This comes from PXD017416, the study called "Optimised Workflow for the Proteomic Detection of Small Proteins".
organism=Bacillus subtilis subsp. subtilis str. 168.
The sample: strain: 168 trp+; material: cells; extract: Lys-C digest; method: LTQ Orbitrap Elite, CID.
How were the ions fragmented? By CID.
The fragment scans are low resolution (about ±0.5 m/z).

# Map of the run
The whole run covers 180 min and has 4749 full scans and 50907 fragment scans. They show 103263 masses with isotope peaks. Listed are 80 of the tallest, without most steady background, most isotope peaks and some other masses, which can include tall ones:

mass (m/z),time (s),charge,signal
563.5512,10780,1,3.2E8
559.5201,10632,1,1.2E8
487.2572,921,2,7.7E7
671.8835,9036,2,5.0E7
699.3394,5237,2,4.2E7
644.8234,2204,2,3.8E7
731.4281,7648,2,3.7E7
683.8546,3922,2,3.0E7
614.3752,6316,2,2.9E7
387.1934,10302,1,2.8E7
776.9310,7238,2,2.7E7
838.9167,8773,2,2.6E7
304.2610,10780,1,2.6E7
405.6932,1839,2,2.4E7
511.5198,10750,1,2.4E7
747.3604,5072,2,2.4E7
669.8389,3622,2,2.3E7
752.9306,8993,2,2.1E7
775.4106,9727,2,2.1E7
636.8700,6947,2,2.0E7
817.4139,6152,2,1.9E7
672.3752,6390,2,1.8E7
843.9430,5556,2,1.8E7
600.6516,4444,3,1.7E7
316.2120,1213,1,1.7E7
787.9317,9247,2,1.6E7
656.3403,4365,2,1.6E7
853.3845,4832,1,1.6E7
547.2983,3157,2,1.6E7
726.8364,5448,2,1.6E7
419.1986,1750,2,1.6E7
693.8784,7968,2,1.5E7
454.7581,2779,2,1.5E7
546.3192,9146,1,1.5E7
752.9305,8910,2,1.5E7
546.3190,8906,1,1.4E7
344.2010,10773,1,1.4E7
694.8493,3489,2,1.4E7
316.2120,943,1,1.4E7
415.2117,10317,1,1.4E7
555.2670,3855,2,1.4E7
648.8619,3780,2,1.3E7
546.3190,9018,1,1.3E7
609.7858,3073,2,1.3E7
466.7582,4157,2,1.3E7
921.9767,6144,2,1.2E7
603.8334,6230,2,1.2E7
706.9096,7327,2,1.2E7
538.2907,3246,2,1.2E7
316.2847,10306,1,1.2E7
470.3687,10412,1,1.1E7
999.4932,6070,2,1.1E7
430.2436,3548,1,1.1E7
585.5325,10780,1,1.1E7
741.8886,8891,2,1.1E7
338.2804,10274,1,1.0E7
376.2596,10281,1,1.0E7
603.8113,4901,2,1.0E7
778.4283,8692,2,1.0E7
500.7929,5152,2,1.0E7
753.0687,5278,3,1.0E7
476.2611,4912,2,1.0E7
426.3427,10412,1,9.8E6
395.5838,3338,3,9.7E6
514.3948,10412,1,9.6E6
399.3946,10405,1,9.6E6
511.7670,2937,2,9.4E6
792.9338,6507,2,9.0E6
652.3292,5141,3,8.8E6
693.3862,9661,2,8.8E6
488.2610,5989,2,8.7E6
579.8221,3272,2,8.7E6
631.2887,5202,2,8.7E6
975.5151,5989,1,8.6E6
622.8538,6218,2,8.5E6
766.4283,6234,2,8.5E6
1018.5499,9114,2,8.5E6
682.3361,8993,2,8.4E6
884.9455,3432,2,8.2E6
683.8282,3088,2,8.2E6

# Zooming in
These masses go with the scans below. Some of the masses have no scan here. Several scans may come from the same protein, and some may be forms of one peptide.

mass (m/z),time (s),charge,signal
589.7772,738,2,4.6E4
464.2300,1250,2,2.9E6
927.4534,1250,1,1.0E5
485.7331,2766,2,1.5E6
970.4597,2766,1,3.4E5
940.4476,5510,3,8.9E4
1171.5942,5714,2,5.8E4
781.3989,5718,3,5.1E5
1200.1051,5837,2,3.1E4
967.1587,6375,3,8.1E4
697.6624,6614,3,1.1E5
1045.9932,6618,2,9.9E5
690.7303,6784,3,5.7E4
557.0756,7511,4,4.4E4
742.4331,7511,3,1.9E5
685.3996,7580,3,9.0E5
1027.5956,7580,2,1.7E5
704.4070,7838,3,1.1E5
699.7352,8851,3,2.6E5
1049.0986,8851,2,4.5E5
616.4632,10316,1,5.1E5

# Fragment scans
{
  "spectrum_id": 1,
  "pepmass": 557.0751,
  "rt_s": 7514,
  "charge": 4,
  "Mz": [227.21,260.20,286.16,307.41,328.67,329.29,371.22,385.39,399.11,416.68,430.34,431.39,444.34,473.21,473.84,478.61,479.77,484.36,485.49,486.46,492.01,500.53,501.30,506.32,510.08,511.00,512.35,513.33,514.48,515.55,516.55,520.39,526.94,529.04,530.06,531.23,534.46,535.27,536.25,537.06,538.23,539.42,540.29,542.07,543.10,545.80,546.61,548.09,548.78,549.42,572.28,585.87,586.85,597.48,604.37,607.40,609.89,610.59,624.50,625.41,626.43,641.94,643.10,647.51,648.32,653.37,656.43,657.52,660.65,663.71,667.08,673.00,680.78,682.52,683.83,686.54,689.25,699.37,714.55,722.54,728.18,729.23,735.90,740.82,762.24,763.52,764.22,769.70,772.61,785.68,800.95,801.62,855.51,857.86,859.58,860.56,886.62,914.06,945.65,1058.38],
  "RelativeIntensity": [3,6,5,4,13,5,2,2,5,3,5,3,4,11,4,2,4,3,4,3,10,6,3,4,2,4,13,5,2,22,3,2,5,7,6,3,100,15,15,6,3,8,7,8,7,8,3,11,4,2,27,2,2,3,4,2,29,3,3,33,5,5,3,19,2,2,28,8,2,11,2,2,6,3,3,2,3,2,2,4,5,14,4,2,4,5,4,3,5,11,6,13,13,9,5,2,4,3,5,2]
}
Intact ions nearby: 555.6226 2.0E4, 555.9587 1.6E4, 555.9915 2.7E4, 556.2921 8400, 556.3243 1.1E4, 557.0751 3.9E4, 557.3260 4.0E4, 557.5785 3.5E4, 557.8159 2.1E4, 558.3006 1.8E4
Candidate: ADVLLLGPQVRYMLPQLK(carb)K
Estimated confidence: 80%
Protein: Lichenan-specific phosphotransferase enzyme IIB component (licB, P46318), if the peptide is right
Interpreted peaks: 656.43 [y5], 328.67 [y5^2], 515.55 [y12^3], 534.46 [y13^3], 857.86 [y14^2], 572.28 [y14^3], 609.89 [y15^3], 647.51 [y16^3], 286.16 [b3], 512.35 [b5], 625.41 [b6], 682.52 [b7], 663.71 [b12^2], 729.23 [b13^2], 785.68 [b14^2], 513.33 [b5 M+1], 626.43 [b6 M+1], 657.52 [y5 M+1]

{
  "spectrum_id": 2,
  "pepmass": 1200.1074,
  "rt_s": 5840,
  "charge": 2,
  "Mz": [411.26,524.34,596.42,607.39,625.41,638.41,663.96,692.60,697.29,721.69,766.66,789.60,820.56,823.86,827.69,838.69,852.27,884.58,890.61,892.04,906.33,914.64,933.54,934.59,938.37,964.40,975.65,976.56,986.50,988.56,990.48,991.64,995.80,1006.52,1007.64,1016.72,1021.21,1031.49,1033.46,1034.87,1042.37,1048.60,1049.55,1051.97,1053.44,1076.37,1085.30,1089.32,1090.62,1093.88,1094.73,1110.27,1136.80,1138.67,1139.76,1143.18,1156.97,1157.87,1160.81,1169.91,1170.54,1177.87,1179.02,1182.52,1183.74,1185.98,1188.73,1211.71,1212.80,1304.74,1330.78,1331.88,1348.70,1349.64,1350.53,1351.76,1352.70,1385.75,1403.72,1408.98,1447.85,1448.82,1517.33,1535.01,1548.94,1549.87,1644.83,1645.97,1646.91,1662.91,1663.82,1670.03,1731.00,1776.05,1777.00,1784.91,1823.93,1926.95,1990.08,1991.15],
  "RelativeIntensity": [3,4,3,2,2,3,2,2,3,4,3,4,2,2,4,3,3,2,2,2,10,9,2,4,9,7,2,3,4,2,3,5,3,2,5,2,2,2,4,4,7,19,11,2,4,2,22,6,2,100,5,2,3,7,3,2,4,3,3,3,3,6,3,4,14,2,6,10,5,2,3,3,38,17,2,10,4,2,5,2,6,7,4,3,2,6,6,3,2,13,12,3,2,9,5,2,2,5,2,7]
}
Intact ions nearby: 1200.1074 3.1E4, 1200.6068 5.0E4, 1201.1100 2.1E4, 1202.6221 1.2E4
Candidate: (cam)-GVPVDVINTVHYGTC(cam)NGAEVLK
Estimated confidence: 75%
Protein: Lichenan-specific phosphotransferase enzyme IIB component (licB, P46318), if the peptide is right
Interpreted peaks: 890.61 [y8], 991.64 [y9], 1048.60 [y10], 1211.71 [y11], 1348.70 [y12], 1447.85 [y13], 1548.94 [y14], 1662.91 [y15], 1776.05 [y16], 938.37 [y17^2], 1990.08 [y18], 1093.88 [y20^2], 1188.73 [b11], 1351.76 [b12], 1670.03 [b15], 1330.78 [y12-H2O], 1644.83 [y15-H2O], 934.59 [b9-H2O], 1823.93 [b17-NH3], 596.42 [a6], 1049.55 [y10 M+1], 1212.80 [y11 M+1], 1349.64 [y12 M+1], 1352.70 [b12 M+1], 1448.82 [y13 M+1], 1645.97 [y15-H2O M+1], 1663.82 [y15 M+1], 1777.00 [y16 M+1]

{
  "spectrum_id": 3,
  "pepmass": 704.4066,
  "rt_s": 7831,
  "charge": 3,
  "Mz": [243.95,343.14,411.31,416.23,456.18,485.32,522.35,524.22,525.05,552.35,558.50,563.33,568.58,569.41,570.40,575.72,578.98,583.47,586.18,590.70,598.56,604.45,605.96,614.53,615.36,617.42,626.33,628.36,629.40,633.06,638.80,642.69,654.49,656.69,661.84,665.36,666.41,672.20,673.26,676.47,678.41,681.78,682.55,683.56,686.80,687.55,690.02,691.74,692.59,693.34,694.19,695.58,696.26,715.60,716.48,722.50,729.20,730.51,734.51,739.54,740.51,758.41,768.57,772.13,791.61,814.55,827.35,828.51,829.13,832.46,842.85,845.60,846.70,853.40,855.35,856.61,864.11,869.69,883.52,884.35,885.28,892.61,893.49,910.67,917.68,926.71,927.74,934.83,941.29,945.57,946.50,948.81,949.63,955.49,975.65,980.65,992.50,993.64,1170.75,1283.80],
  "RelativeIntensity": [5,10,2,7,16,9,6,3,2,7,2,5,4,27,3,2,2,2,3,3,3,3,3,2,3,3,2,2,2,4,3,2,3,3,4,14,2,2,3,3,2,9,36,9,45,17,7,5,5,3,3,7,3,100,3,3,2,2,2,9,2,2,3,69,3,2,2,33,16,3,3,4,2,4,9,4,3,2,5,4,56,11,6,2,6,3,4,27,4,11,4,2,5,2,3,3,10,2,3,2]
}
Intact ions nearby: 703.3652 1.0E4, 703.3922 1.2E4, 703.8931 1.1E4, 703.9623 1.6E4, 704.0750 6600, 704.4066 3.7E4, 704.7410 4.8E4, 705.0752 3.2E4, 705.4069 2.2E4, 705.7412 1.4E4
Candidate: (cam)-ADVLLLGPQVRYMLPQLK
Estimated confidence: 85%
Protein: Lichenan-specific phosphotransferase enzyme IIB component (licB, P46318)
Interpreted peaks: 485.32 [y4], 598.56 [y5], 892.61 [y7], 686.80 [y11^2], 715.60 [y12^2], 772.13 [y13^2], 828.51 [y14^2], 885.28 [y15^2], 934.83 [y16^2], 992.50 [y17^2], 343.14 [b3], 456.18 [b4], 569.41 [b5], 682.55 [b6], 739.54 [b7], 570.40 [b5 M+1], 683.56 [b6 M+1], 740.51 [b7 M+1], 893.49 [y7 M+1]

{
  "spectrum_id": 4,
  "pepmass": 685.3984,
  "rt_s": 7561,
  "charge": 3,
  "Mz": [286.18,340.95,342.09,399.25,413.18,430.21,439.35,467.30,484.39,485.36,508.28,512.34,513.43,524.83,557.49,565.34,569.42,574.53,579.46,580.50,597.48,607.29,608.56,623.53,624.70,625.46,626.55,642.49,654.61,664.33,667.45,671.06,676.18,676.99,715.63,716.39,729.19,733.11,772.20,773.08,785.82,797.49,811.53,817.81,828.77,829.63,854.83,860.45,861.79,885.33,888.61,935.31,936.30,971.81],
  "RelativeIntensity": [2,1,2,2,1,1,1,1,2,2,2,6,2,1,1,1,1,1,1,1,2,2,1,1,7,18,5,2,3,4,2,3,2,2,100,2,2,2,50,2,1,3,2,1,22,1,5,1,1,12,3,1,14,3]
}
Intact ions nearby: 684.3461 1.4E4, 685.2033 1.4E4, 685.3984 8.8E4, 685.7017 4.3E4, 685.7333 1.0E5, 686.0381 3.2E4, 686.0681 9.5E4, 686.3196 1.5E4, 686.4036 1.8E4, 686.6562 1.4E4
Compared with scan 3, the neutral mass is about 57.02 Da lighter. The peaks in common include that scan's y12^2, y13^2, y14^2 and y15^2. Moved by the same mass: scan 3's b3 to 286.18, b4 to 399.25, b5 to 512.34, b6 to 625.46.
Candidate: ADVLLLGPQVRYMLPQLK
Estimated confidence: 90%
Protein: Lichenan-specific phosphotransferase enzyme IIB component (licB, P46318)
Interpreted peaks: 715.63 [y12^2], 772.20 [y13^2], 828.77 [y14^2], 885.33 [y15^2], 286.18 [b3], 399.25 [b4], 512.34 [b5], 625.46 [b6], 513.43 [b5 M+1], 626.55 [b6 M+1]

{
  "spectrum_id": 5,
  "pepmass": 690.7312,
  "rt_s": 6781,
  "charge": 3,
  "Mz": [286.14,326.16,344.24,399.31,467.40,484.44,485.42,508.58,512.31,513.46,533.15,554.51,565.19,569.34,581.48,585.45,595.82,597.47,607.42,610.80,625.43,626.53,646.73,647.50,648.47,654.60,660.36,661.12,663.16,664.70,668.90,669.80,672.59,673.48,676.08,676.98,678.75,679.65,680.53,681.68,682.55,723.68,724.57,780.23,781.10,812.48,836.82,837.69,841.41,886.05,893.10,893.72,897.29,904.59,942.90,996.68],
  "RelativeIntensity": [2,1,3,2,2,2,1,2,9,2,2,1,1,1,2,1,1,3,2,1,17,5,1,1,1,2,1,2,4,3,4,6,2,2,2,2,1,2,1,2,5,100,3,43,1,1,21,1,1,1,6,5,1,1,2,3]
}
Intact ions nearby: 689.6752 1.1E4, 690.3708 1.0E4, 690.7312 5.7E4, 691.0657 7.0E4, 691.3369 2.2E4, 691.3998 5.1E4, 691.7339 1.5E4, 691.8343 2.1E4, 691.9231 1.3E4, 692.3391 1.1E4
Relative to scan 4, the neutral mass is about 16.00 Da heavier. The peaks in common include that scan's b4, b5 and b6. Moved by the same mass, divided by the ion's charge: that scan's y12^2 to 723.68, y13^2 to 780.23, y14^2 to 836.82, y15^2 to 893.10.
Candidate: ADVLLLGPQVRYM(ox)LPQLK
Estimated confidence: 98%
Protein: Lichenan-specific phosphotransferase enzyme IIB component (licB, P46318)
Interpreted peaks: 723.68 [y12^2], 780.23 [y13^2], 836.82 [y14^2], 893.10 [y15^2], 399.31 [b4], 512.31 [b5], 625.43 [b6], 682.55 [b7], 581.48 [y5-NH3], 607.42 [b6-H2O], 484.44 [a5], 597.47 [a6], 513.46 [b5 M+1], 626.53 [b6 M+1]

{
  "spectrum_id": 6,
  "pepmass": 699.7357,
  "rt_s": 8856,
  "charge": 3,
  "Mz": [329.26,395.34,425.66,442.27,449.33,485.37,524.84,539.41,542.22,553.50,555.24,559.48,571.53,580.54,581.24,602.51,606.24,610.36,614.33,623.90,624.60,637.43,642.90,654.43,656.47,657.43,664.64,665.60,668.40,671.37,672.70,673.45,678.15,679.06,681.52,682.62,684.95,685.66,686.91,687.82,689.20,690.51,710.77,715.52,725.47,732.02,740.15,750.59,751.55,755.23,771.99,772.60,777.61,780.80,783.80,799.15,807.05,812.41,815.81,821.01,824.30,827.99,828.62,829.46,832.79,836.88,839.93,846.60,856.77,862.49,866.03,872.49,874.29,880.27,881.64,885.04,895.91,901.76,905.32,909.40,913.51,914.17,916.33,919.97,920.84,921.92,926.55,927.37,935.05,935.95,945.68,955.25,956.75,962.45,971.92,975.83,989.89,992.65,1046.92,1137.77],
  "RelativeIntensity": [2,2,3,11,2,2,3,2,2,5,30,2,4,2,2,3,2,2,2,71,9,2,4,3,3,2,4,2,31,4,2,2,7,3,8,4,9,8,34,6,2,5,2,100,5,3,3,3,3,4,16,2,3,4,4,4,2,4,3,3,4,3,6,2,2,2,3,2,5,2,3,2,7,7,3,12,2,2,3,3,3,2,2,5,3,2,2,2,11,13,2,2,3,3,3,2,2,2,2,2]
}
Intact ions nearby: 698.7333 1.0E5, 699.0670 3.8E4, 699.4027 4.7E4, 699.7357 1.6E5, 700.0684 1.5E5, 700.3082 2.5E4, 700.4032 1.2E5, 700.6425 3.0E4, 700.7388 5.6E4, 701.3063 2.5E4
Compared with scan 3, the neutral mass is about 14.01 Da lighter. Recurring here: that scan's y4, y11^2, y12^2, y13^2, y15^2 and y16^2. Shifted by that mass: scan 3's b4 to 442.27, b5 to 555.24, b6 to 668.40, b7 to 725.47.
Candidate: (carb)-ADVLLLGPQVRYMLPQLK
Estimated confidence: 90%
Protein: Lichenan-specific phosphotransferase enzyme IIB component (licB, P46318)
Interpreted peaks: 485.37 [y4], 686.91 [y11^2], 715.52 [y12^2], 771.99 [y13^2], 885.04 [y15^2], 935.05 [y16^2], 442.27 [b4], 555.24 [b5], 668.40 [b6], 725.47 [b7], 684.95 [b12^2]

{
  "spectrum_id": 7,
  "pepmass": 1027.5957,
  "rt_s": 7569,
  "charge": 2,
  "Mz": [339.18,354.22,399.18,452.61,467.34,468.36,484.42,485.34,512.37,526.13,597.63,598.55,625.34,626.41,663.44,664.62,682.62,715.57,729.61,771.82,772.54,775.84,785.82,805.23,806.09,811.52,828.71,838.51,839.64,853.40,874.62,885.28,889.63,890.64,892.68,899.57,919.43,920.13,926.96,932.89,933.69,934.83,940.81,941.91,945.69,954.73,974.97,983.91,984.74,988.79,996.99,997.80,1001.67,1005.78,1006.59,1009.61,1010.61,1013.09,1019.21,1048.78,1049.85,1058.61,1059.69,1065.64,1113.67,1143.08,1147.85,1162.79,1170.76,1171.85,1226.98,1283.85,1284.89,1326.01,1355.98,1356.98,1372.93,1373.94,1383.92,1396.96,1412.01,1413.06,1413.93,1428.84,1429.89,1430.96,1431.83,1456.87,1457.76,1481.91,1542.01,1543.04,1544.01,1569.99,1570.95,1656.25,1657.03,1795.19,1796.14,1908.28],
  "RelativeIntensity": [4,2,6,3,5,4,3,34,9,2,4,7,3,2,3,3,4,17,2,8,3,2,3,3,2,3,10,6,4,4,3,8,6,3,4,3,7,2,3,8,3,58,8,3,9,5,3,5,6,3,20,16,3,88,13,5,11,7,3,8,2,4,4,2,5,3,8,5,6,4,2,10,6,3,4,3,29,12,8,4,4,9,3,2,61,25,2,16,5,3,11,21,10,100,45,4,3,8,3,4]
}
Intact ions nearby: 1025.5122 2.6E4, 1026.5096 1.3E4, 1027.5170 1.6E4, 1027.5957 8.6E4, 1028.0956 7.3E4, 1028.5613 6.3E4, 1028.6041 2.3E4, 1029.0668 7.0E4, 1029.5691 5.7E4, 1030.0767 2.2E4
The same neutral mass as scan 4, in a different charge state and at about the same time. The peaks in common include that scan's b4, b5, b6, y12^2 and y14^2.
Candidate: ADVLLLGPQVRYMLPQLK
Estimated confidence: 99%
Protein: Lichenan-specific phosphotransferase enzyme IIB component (licB, P46318)
Interpreted peaks: 485.34 [y4], 598.55 [y5], 729.61 [y6], 892.68 [y7], 1048.78 [y8], 1147.85 [y9], 1372.93 [y11], 1429.89 [y12], 715.57 [y12^2], 1543.04 [y13], 828.71 [y14^2], 934.83 [y16^2], 399.18 [b4], 512.37 [b5], 625.34 [b6], 682.62 [b7], 1162.79 [b11], 1456.87 [b13], 1569.99 [b14], 1795.19 [b16], 1908.28 [b17], 467.34 [y4-H2O], 874.62 [y7-H2O], 889.63 [b9-H2O], 945.69 [b17-H2O^2], 484.42 [a5], 1428.84 [a13], 1542.01 [a14], 1049.85 [y8 M+1], 1373.94 [y11 M+1], 1430.96 [y12 M+1], 1457.76 [b13 M+1], 1544.01 [y13 M+1], 1570.95 [b14 M+1], 1796.14 [b16 M+1]

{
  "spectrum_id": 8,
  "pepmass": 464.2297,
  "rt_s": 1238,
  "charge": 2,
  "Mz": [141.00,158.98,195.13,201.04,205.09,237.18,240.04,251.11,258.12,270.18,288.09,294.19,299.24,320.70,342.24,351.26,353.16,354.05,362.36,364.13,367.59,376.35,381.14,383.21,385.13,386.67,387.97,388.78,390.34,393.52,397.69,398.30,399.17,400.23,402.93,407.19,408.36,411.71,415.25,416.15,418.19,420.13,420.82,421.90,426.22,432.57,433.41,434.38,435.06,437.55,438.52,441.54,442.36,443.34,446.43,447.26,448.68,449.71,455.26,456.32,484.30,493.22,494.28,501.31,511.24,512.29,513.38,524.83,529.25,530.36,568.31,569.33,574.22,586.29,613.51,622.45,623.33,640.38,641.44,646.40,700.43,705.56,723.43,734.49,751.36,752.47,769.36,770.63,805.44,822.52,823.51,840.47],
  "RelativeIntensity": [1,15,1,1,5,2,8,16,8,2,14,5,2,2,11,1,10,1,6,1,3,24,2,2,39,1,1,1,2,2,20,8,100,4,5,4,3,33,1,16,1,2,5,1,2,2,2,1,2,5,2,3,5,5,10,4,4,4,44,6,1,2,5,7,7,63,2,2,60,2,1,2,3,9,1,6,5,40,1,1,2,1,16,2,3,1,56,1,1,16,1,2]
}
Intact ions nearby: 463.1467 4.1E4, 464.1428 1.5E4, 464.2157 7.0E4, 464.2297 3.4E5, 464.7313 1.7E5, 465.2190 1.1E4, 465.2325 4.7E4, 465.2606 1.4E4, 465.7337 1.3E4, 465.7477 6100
Candidate: SAEQLGHVS
Estimated confidence: 99%
Protein: Lichenan-specific phosphotransferase enzyme IIB component (licB, P46318)
Interpreted peaks: 205.09 [y2], 342.24 [y3], 399.17 [y4], 512.29 [y5], 640.38 [y6], 769.36 [y7], 385.13 [y7^2], 420.82 [y8^2], 158.98 [b2], 288.09 [b3], 416.15 [b4], 529.25 [b5], 586.29 [b6], 723.43 [b7], 822.52 [b8], 381.14 [y4-H2O], 494.28 [y5-H2O], 751.36 [y7-H2O], 376.35 [y7-H2O^2], 270.18 [b3-H2O], 398.30 [b4-H2O], 511.24 [b5-H2O], 501.31 [a5], 411.71 [b8^2 or y8-H2O^2], 455.26 [precursor-H2O^2], 400.23 [y4 M+1], 513.38 [y5 M+1], 530.36 [b5 M+1], 641.44 [y6 M+1], 752.47 [y7-H2O M+1], 823.51 [b8 M+1]

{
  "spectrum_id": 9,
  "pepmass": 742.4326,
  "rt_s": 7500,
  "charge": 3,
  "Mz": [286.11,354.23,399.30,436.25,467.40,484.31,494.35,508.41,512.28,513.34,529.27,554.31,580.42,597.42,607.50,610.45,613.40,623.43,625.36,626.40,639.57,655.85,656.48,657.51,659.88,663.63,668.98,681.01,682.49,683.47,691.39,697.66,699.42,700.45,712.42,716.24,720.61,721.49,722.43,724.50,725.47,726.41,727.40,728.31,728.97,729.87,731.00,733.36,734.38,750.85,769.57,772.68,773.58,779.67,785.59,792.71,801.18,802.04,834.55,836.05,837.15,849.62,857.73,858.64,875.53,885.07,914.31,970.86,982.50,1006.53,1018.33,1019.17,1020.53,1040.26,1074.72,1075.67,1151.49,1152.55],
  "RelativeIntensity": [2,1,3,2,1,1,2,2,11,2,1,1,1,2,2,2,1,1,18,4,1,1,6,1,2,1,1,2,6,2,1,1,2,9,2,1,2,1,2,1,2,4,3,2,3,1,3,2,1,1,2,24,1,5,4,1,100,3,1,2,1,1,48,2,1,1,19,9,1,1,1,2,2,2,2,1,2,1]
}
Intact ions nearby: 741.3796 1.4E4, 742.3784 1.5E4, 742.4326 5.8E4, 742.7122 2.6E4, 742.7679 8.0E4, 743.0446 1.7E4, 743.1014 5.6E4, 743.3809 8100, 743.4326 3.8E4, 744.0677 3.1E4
Relative to scan 7, this peptide measures about 171.10 Da heavier. The peaks in common include scan 7's b4, b5, b6 and b7. Shifted by that mass, divided by the ion's charge: scan 7's y4 to 656.48 (y5 here), y12^2 to 801.18 (y13^2 here), y14^2 to 914.31 (y15^2 here).
Candidate: ADVLLLGPQVRYMLPQLK(carb)K
Estimated confidence: 75%
Protein: Lichenan-specific phosphotransferase enzyme IIB component (licB, P46318), if the peptide is right
Interpreted peaks: 656.48 [y5], 772.68 [y12^2], 801.18 [y13^2], 857.73 [y14^2], 914.31 [y15^2], 970.86 [y16^2], 399.30 [b4], 512.28 [b5], 625.36 [b6], 682.49 [b7], 779.67 [b8], 728.97 [b13^2], 785.59 [b14^2], 513.34 [b5 M+1], 626.40 [b6 M+1], 657.51 [y5 M+1], 683.47 [b7 M+1]

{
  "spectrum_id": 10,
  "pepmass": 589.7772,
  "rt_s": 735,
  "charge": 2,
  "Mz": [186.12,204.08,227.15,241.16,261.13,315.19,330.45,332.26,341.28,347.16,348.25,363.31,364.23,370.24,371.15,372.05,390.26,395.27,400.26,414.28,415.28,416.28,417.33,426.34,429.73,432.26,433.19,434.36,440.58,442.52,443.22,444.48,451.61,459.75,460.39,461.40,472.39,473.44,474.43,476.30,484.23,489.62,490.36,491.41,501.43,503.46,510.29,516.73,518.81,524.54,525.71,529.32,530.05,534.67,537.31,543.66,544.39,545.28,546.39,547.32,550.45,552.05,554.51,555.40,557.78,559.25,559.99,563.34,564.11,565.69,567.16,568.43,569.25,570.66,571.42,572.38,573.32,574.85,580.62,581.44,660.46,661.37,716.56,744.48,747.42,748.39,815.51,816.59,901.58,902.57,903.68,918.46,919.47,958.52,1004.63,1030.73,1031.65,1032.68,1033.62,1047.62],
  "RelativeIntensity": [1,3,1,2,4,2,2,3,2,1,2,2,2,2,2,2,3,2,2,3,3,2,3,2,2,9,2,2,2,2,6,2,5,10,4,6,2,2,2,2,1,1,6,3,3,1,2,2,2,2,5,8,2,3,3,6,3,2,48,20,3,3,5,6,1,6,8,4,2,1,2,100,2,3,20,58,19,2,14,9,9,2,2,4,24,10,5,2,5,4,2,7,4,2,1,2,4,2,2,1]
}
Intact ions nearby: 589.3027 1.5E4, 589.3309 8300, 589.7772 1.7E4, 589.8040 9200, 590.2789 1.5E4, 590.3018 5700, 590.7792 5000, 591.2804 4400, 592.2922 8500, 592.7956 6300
Candidate: MEK(carb)SAQEQGK
Estimated confidence: 90%
Protein: Lichenan-specific phosphotransferase enzyme IIB component (licB, P46318)
Interpreted peaks: 204.08 [y2], 332.26 [y3], 461.40 [y4], 660.46 [y6], 747.42 [y7], 918.46 [y8], 459.75 [y8^2], 261.13 [b2], 432.26 [b3], 443.22 [y4-H2O], 571.42 [y5-H2O], 901.58 [y8-NH3], 414.28 [b3-H2O], 415.28 [b3-NH3], 572.38 [b5-H2O or y5-NH3], 580.62 [precursor-H2O^2], 433.19 [b3 M+1], 661.37 [y6 M+1], 748.39 [y7 M+1], 919.47 [y8 M+1]

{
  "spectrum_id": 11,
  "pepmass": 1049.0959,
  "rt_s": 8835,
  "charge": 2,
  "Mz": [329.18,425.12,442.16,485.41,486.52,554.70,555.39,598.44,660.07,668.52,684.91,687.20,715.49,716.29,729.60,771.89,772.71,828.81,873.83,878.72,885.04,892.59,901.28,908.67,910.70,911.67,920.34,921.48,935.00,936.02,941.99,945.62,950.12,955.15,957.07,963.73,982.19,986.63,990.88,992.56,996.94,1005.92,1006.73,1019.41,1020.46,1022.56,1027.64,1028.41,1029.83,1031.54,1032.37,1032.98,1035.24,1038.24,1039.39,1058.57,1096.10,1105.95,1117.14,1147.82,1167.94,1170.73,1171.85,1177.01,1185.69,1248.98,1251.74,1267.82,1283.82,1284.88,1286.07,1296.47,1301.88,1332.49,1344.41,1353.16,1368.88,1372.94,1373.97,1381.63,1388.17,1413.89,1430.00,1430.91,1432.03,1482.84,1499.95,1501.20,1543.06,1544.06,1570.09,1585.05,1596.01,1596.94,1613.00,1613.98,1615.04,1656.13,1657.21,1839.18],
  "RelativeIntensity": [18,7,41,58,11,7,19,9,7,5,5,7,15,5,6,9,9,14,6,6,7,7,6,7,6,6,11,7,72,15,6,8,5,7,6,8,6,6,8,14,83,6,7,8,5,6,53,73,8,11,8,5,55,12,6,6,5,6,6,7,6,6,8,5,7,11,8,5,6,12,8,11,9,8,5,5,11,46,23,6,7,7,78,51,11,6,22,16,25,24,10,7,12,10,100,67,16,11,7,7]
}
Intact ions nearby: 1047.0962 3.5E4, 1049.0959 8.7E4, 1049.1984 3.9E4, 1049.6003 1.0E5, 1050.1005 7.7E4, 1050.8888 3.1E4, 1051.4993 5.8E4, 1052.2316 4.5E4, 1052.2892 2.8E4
Same neutral mass as scan 6, at another charge and at about the same time. Shared peaks include that scan's b4, b5, b6, y4, y11^2, y12^2 and y16^2.
Candidate: (carb)-ADVLLLGPQVRYMLPQLK
Estimated confidence: 85%
Protein: Lichenan-specific phosphotransferase enzyme IIB component (licB, P46318)
Interpreted peaks: 485.41 [y4], 598.44 [y5], 729.60 [y6], 892.59 [y7], 1147.82 [y9], 1372.94 [y11], 687.20 [y11^2], 1430.00 [y12], 715.49 [y12^2], 1543.06 [y13], 1656.13 [y14], 828.81 [y14^2], 935.00 [y16^2], 992.56 [y17^2], 329.18 [b3], 442.16 [b4], 555.39 [b5], 668.52 [b6], 1368.88 [b12], 1499.95 [b13], 1613.00 [b14], 1482.84 [b13-NH3], 1596.01 [b14-NH3], 1585.05 [a14], 1031.54 [b10-H2O or y8-NH3], 486.52 [y4 M+1], 1373.97 [y11 M+1], 1430.91 [y12 M+1], 1544.06 [y13 M+1], 1596.94 [b14-NH3 M+1], 1613.98 [b14 M+1], 1657.21 [y14 M+1]

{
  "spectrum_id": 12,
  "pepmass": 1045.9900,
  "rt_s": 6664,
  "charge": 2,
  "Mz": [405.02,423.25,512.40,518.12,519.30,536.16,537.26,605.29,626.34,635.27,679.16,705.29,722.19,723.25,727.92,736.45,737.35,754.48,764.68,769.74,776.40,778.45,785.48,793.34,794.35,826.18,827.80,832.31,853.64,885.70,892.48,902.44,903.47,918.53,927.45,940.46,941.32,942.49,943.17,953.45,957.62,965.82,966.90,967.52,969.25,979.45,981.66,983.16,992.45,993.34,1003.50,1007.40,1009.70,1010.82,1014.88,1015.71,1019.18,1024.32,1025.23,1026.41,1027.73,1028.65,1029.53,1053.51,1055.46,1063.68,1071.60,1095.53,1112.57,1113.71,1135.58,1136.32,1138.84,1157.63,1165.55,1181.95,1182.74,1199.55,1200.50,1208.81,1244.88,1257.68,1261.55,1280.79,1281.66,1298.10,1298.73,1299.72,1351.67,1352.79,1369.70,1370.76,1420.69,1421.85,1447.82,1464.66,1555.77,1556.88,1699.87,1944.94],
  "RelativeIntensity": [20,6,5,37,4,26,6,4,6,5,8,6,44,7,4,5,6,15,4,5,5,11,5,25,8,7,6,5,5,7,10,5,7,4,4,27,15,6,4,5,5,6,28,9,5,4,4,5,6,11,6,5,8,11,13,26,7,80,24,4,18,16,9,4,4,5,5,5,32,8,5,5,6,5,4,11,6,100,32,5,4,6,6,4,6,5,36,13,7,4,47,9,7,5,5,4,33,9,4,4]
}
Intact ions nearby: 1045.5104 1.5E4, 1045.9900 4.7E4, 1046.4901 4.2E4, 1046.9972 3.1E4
Candidate: (carb)-DYTIWAVSGDSVQNHIDK
Estimated confidence: 85%
Protein: Lichenan-specific phosphotransferase enzyme IIB component (licB, P46318)
Interpreted peaks: 512.40 [y4], 626.34 [y5], 754.48 [y6], 940.46 [y8], 1055.46 [y9], 1112.57 [y10], 1199.55 [y11], 1298.73 [y12], 1369.70 [y13], 1555.77 [y14], 778.45 [y14^2], 966.90 [y17^2], 423.25 [b3], 536.16 [b4], 722.19 [b5], 793.34 [b6], 892.48 [b7], 979.45 [b8], 1944.94 [b17], 736.45 [y6-H2O], 737.35 [y6-NH3], 1095.53 [y10-NH3], 1281.66 [y12-NH3], 1351.67 [y13-H2O], 405.02 [b3-H2O], 518.12 [b4-H2O], 519.30 [b4-H2O M+1], 537.26 [b4 M+1], 723.25 [b5 M+1], 794.35 [b6 M+1], 941.32 [y8 M+1], 1113.71 [y10 M+1], 1200.50 [y11 M+1], 1299.72 [y12 M+1], 1352.79 [y13-H2O M+1], 1370.76 [y13 M+1], 1556.88 [y14 M+1]

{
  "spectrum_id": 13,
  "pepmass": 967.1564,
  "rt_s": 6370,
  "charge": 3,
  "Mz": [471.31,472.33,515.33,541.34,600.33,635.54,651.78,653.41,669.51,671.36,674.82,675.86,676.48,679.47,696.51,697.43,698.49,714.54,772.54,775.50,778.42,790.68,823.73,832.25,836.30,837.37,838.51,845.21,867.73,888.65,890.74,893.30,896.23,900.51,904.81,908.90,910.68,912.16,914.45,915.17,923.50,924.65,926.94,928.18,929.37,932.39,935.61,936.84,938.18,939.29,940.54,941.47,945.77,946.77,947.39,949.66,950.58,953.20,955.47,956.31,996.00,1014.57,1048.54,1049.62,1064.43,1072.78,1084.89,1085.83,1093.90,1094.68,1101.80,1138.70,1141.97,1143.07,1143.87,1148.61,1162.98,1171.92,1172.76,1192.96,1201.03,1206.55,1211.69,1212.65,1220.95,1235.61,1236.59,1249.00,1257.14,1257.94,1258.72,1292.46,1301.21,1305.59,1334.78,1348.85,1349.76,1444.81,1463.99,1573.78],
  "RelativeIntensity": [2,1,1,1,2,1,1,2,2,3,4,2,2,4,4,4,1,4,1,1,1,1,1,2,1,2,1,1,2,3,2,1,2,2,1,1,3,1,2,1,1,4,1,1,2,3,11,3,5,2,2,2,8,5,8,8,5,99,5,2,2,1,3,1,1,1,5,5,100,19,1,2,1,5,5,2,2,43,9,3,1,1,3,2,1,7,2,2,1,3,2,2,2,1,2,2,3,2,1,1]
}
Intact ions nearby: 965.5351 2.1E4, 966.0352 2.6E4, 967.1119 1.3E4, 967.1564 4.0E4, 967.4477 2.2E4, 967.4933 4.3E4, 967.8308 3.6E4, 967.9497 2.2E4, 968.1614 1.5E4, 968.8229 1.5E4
Candidate: (carb)-LGESKGVPVDVINTVHYGTC(cam)NGAEVLK
Estimated confidence: 75%
Close rivals: LGESK(carb)GVPVDVINTVHYGTC(cam)NGAEVLK (confidence 10%)
Protein: Lichenan-specific phosphotransferase enzyme IIB component (licB, P46318)
Interpreted peaks, taking the likeliest candidate: 1048.54 [y10], 1211.69 [y11], 674.82 [y12^2], 888.65 [y16^2], 938.18 [y17^2], 1093.90 [y20^2], 1171.92 [y22^2], 1235.61 [y23^2], 714.54 [b7], 910.68 [b9], 676.48 [b13^2], 1085.83 [b20^2], 1049.62 [y10 M+1], 1212.65 [y11 M+1]

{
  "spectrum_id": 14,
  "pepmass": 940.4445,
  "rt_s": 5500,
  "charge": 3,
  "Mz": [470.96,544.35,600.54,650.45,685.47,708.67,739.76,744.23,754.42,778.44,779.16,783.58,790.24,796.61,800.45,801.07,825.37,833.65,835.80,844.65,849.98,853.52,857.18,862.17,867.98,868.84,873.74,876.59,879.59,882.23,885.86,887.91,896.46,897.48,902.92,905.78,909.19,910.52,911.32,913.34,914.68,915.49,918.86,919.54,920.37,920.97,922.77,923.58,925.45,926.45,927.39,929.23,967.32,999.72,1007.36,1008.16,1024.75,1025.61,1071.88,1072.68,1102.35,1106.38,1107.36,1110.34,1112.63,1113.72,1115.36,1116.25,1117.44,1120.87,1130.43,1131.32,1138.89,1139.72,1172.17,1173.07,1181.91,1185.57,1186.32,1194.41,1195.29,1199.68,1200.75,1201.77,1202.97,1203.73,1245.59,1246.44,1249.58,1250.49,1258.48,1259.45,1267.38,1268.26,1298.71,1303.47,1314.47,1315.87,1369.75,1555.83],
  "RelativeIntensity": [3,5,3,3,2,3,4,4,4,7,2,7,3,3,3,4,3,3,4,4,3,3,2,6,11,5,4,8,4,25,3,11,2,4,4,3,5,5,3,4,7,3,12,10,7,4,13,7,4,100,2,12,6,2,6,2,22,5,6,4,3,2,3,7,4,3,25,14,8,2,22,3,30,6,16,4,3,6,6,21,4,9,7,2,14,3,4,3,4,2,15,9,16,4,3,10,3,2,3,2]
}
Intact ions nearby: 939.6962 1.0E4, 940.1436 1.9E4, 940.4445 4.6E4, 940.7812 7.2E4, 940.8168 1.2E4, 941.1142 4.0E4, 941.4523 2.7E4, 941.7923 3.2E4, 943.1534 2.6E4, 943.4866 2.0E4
Compared with scan 12, the neutral mass is about 728.35 Da heavier. Recurring here: scan 12's y10, y11, y12, y13, y14 and y14^2.
Candidate: SAQEQGK(carb)DYTIWAVSGDSVQNHIDK
Estimated confidence: 75%
Close rivals: (carb)-SAQEQGKDYTIWAVSGDSVQNHIDK (confidence 15%)
Protein: Lichenan-specific phosphotransferase enzyme IIB component (licB, P46318)
Interpreted peaks, taking the likeliest candidate: 853.52 [y7], 1112.63 [y10], 1199.68 [y11], 1298.71 [y12], 1369.75 [y13], 685.47 [y13^2], 1555.83 [y14], 778.44 [y14^2], 1138.89 [y20^2], 1202.97 [y21^2], 1267.38 [y22^2], 887.91 [y23^3], 544.35 [b5], 1024.75 [y18^2 or b19-H2O^2], 1113.72 [y10 M+1], 1200.75 [y11 M+1]

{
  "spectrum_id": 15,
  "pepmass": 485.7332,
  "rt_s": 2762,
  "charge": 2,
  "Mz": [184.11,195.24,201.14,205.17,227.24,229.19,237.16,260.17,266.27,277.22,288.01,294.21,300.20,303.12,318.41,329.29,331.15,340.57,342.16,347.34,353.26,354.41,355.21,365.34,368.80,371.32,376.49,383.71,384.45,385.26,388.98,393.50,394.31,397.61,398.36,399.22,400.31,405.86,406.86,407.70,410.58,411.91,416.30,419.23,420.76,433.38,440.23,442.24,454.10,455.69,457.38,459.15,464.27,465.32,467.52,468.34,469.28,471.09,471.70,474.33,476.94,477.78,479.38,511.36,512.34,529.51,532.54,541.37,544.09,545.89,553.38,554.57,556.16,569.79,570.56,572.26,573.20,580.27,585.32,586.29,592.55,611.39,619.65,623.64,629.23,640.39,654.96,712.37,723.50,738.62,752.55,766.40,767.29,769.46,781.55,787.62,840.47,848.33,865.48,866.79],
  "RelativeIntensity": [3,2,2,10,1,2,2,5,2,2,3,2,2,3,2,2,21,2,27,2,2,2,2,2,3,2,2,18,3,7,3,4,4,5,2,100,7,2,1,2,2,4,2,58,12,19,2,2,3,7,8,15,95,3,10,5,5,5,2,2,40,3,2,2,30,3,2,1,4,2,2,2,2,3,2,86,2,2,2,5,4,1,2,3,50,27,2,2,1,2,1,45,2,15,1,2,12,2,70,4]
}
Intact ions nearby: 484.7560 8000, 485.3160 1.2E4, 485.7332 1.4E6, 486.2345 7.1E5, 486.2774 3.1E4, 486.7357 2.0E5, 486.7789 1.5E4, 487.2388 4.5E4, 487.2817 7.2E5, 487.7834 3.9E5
Compared with scan 8, the neutral mass is about 43.01 Da heavier. Recurring here: that scan's y2, y3, y4, y5, y6, y7 and y8^2. Shifted by that mass: that scan's b3 to 331.15, b4 to 459.15, b5 to 572.26, b6 to 629.23, b7 to 766.40.
Candidate: (carb)-SAEQLGHVS
Estimated confidence: 90%
Protein: Lichenan-specific phosphotransferase enzyme IIB component (licB, P46318)
Interpreted peaks: 205.17 [y2], 342.16 [y3], 399.22 [y4], 512.34 [y5], 640.39 [y6], 769.46 [y7], 840.47 [y8], 420.76 [y8^2], 331.15 [b3], 459.15 [b4], 572.26 [b5], 629.23 [b6], 766.40 [b7], 383.71 [b7^2], 865.48 [b8], 433.38 [b8^2], 184.11 [b2-H2O], 442.24 [b4-NH3], 303.12 [a3], 476.94 [precursor-H2O^2], 400.31 [y4 M+1], 573.20 [b5 M+1], 767.29 [b7 M+1]

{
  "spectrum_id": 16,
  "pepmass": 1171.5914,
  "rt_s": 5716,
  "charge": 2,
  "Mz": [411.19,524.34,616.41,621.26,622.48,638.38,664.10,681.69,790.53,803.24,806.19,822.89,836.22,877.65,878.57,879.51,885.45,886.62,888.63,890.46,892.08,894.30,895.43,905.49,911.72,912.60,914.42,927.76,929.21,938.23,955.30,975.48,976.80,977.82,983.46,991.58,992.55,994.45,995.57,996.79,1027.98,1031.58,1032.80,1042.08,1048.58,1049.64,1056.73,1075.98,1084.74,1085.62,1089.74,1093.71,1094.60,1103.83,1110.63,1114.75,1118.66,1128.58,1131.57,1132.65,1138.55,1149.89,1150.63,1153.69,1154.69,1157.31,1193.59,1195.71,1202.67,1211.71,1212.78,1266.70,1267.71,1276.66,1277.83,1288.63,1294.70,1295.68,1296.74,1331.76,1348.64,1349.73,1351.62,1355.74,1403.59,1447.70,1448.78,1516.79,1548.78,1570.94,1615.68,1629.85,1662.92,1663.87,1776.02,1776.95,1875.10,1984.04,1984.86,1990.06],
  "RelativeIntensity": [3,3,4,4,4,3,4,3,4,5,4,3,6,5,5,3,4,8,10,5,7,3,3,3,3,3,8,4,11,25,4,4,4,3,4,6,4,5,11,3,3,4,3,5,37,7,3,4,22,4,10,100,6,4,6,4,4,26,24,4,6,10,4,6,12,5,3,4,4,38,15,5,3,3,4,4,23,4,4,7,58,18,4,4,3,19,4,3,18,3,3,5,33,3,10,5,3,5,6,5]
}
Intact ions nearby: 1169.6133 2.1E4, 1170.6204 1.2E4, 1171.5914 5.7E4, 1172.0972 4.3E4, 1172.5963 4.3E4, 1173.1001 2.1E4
Candidate: GVPVDVINTVHYGTC(cam)NGAEVLK
Estimated confidence: 99%
Protein: Lichenan-specific phosphotransferase enzyme IIB component (licB, P46318)
Interpreted peaks: 616.41 [y6], 890.46 [y8], 991.58 [y9], 1048.58 [y10], 1211.71 [y11], 1348.64 [y12], 1447.70 [y13], 1548.78 [y14], 1662.92 [y15], 1776.02 [y16], 888.63 [y16^2], 1875.10 [y17], 938.23 [y17^2], 1990.06 [y18], 995.57 [y18^2], 1093.71 [y20^2], 1131.57 [b11], 1294.70 [b12], 1984.04 [b19], 1031.58 [y10-NH3], 1193.59 [y11-H2O], 929.21 [y17-H2O^2], 1084.74 [y20-H2O^2], 877.65 [b9-H2O], 1276.66 [b12-H2O], 1089.74 [b21-H2O^2], 1266.70 [a12], 992.55 [y9 M+1], 1049.64 [y10 M+1], 1132.65 [b11 M+1], 1212.78 [y11 M+1], 1295.68 [b12 M+1], 1349.73 [y12 M+1], 1448.78 [y13 M+1], 1663.87 [y15 M+1], 1776.95 [y16 M+1], 1984.86 [b19 M+1]

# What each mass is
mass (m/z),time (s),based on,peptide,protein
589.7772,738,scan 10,MEK(carb)SAQEQGK,licB
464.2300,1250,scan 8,SAEQLGHVS,licB
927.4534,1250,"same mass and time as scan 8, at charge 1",SAEQLGHVS,licB
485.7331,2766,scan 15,(carb)-SAEQLGHVS,licB
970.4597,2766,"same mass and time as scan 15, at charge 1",(carb)-SAEQLGHVS,licB
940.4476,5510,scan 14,SAQEQGK(carb)DYTIWAVSGDSVQNHIDK (site uncertain),licB
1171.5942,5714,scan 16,GVPVDVINTVHYGTC(cam)NGAEVLK,licB
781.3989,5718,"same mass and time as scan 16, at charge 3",GVPVDVINTVHYGTC(cam)NGAEVLK,licB
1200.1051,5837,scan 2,(cam)-GVPVDVINTVHYGTC(cam)NGAEVLK (uncertain),"licB, if the peptide is right"
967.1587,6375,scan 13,(carb)-LGESKGVPVDVINTVHYGTC(cam)NGAEVLK (site uncertain),licB
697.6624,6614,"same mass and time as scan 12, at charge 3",(carb)-DYTIWAVSGDSVQNHIDK,licB
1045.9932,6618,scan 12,(carb)-DYTIWAVSGDSVQNHIDK,licB
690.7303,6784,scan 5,ADVLLLGPQVRYM(ox)LPQLK,licB
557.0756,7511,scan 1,ADVLLLGPQVRYMLPQLK(carb)K (uncertain),"licB, if the peptide is right"
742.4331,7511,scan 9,ADVLLLGPQVRYMLPQLK(carb)K (uncertain),"licB, if the peptide is right"
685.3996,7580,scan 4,ADVLLLGPQVRYMLPQLK,licB
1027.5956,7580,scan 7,ADVLLLGPQVRYMLPQLK,licB
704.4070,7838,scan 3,(cam)-ADVLLLGPQVRYMLPQLK,licB
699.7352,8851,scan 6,(carb)-ADVLLLGPQVRYMLPQLK,licB
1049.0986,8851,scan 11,(carb)-ADVLLLGPQVRYMLPQLK,licB
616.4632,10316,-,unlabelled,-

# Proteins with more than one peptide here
- Scans 3, 4, 5, 6, 7, 8, 10, 11, 12, 13, 14, 15 and 16: 7 peptides of Lichenan-specific phosphotransferase enzyme IIB component (licB, P46318). These scans cover residues 20-65 and 67-102 of its 102 residues. Scans 1, 2 and 9 may belong here too.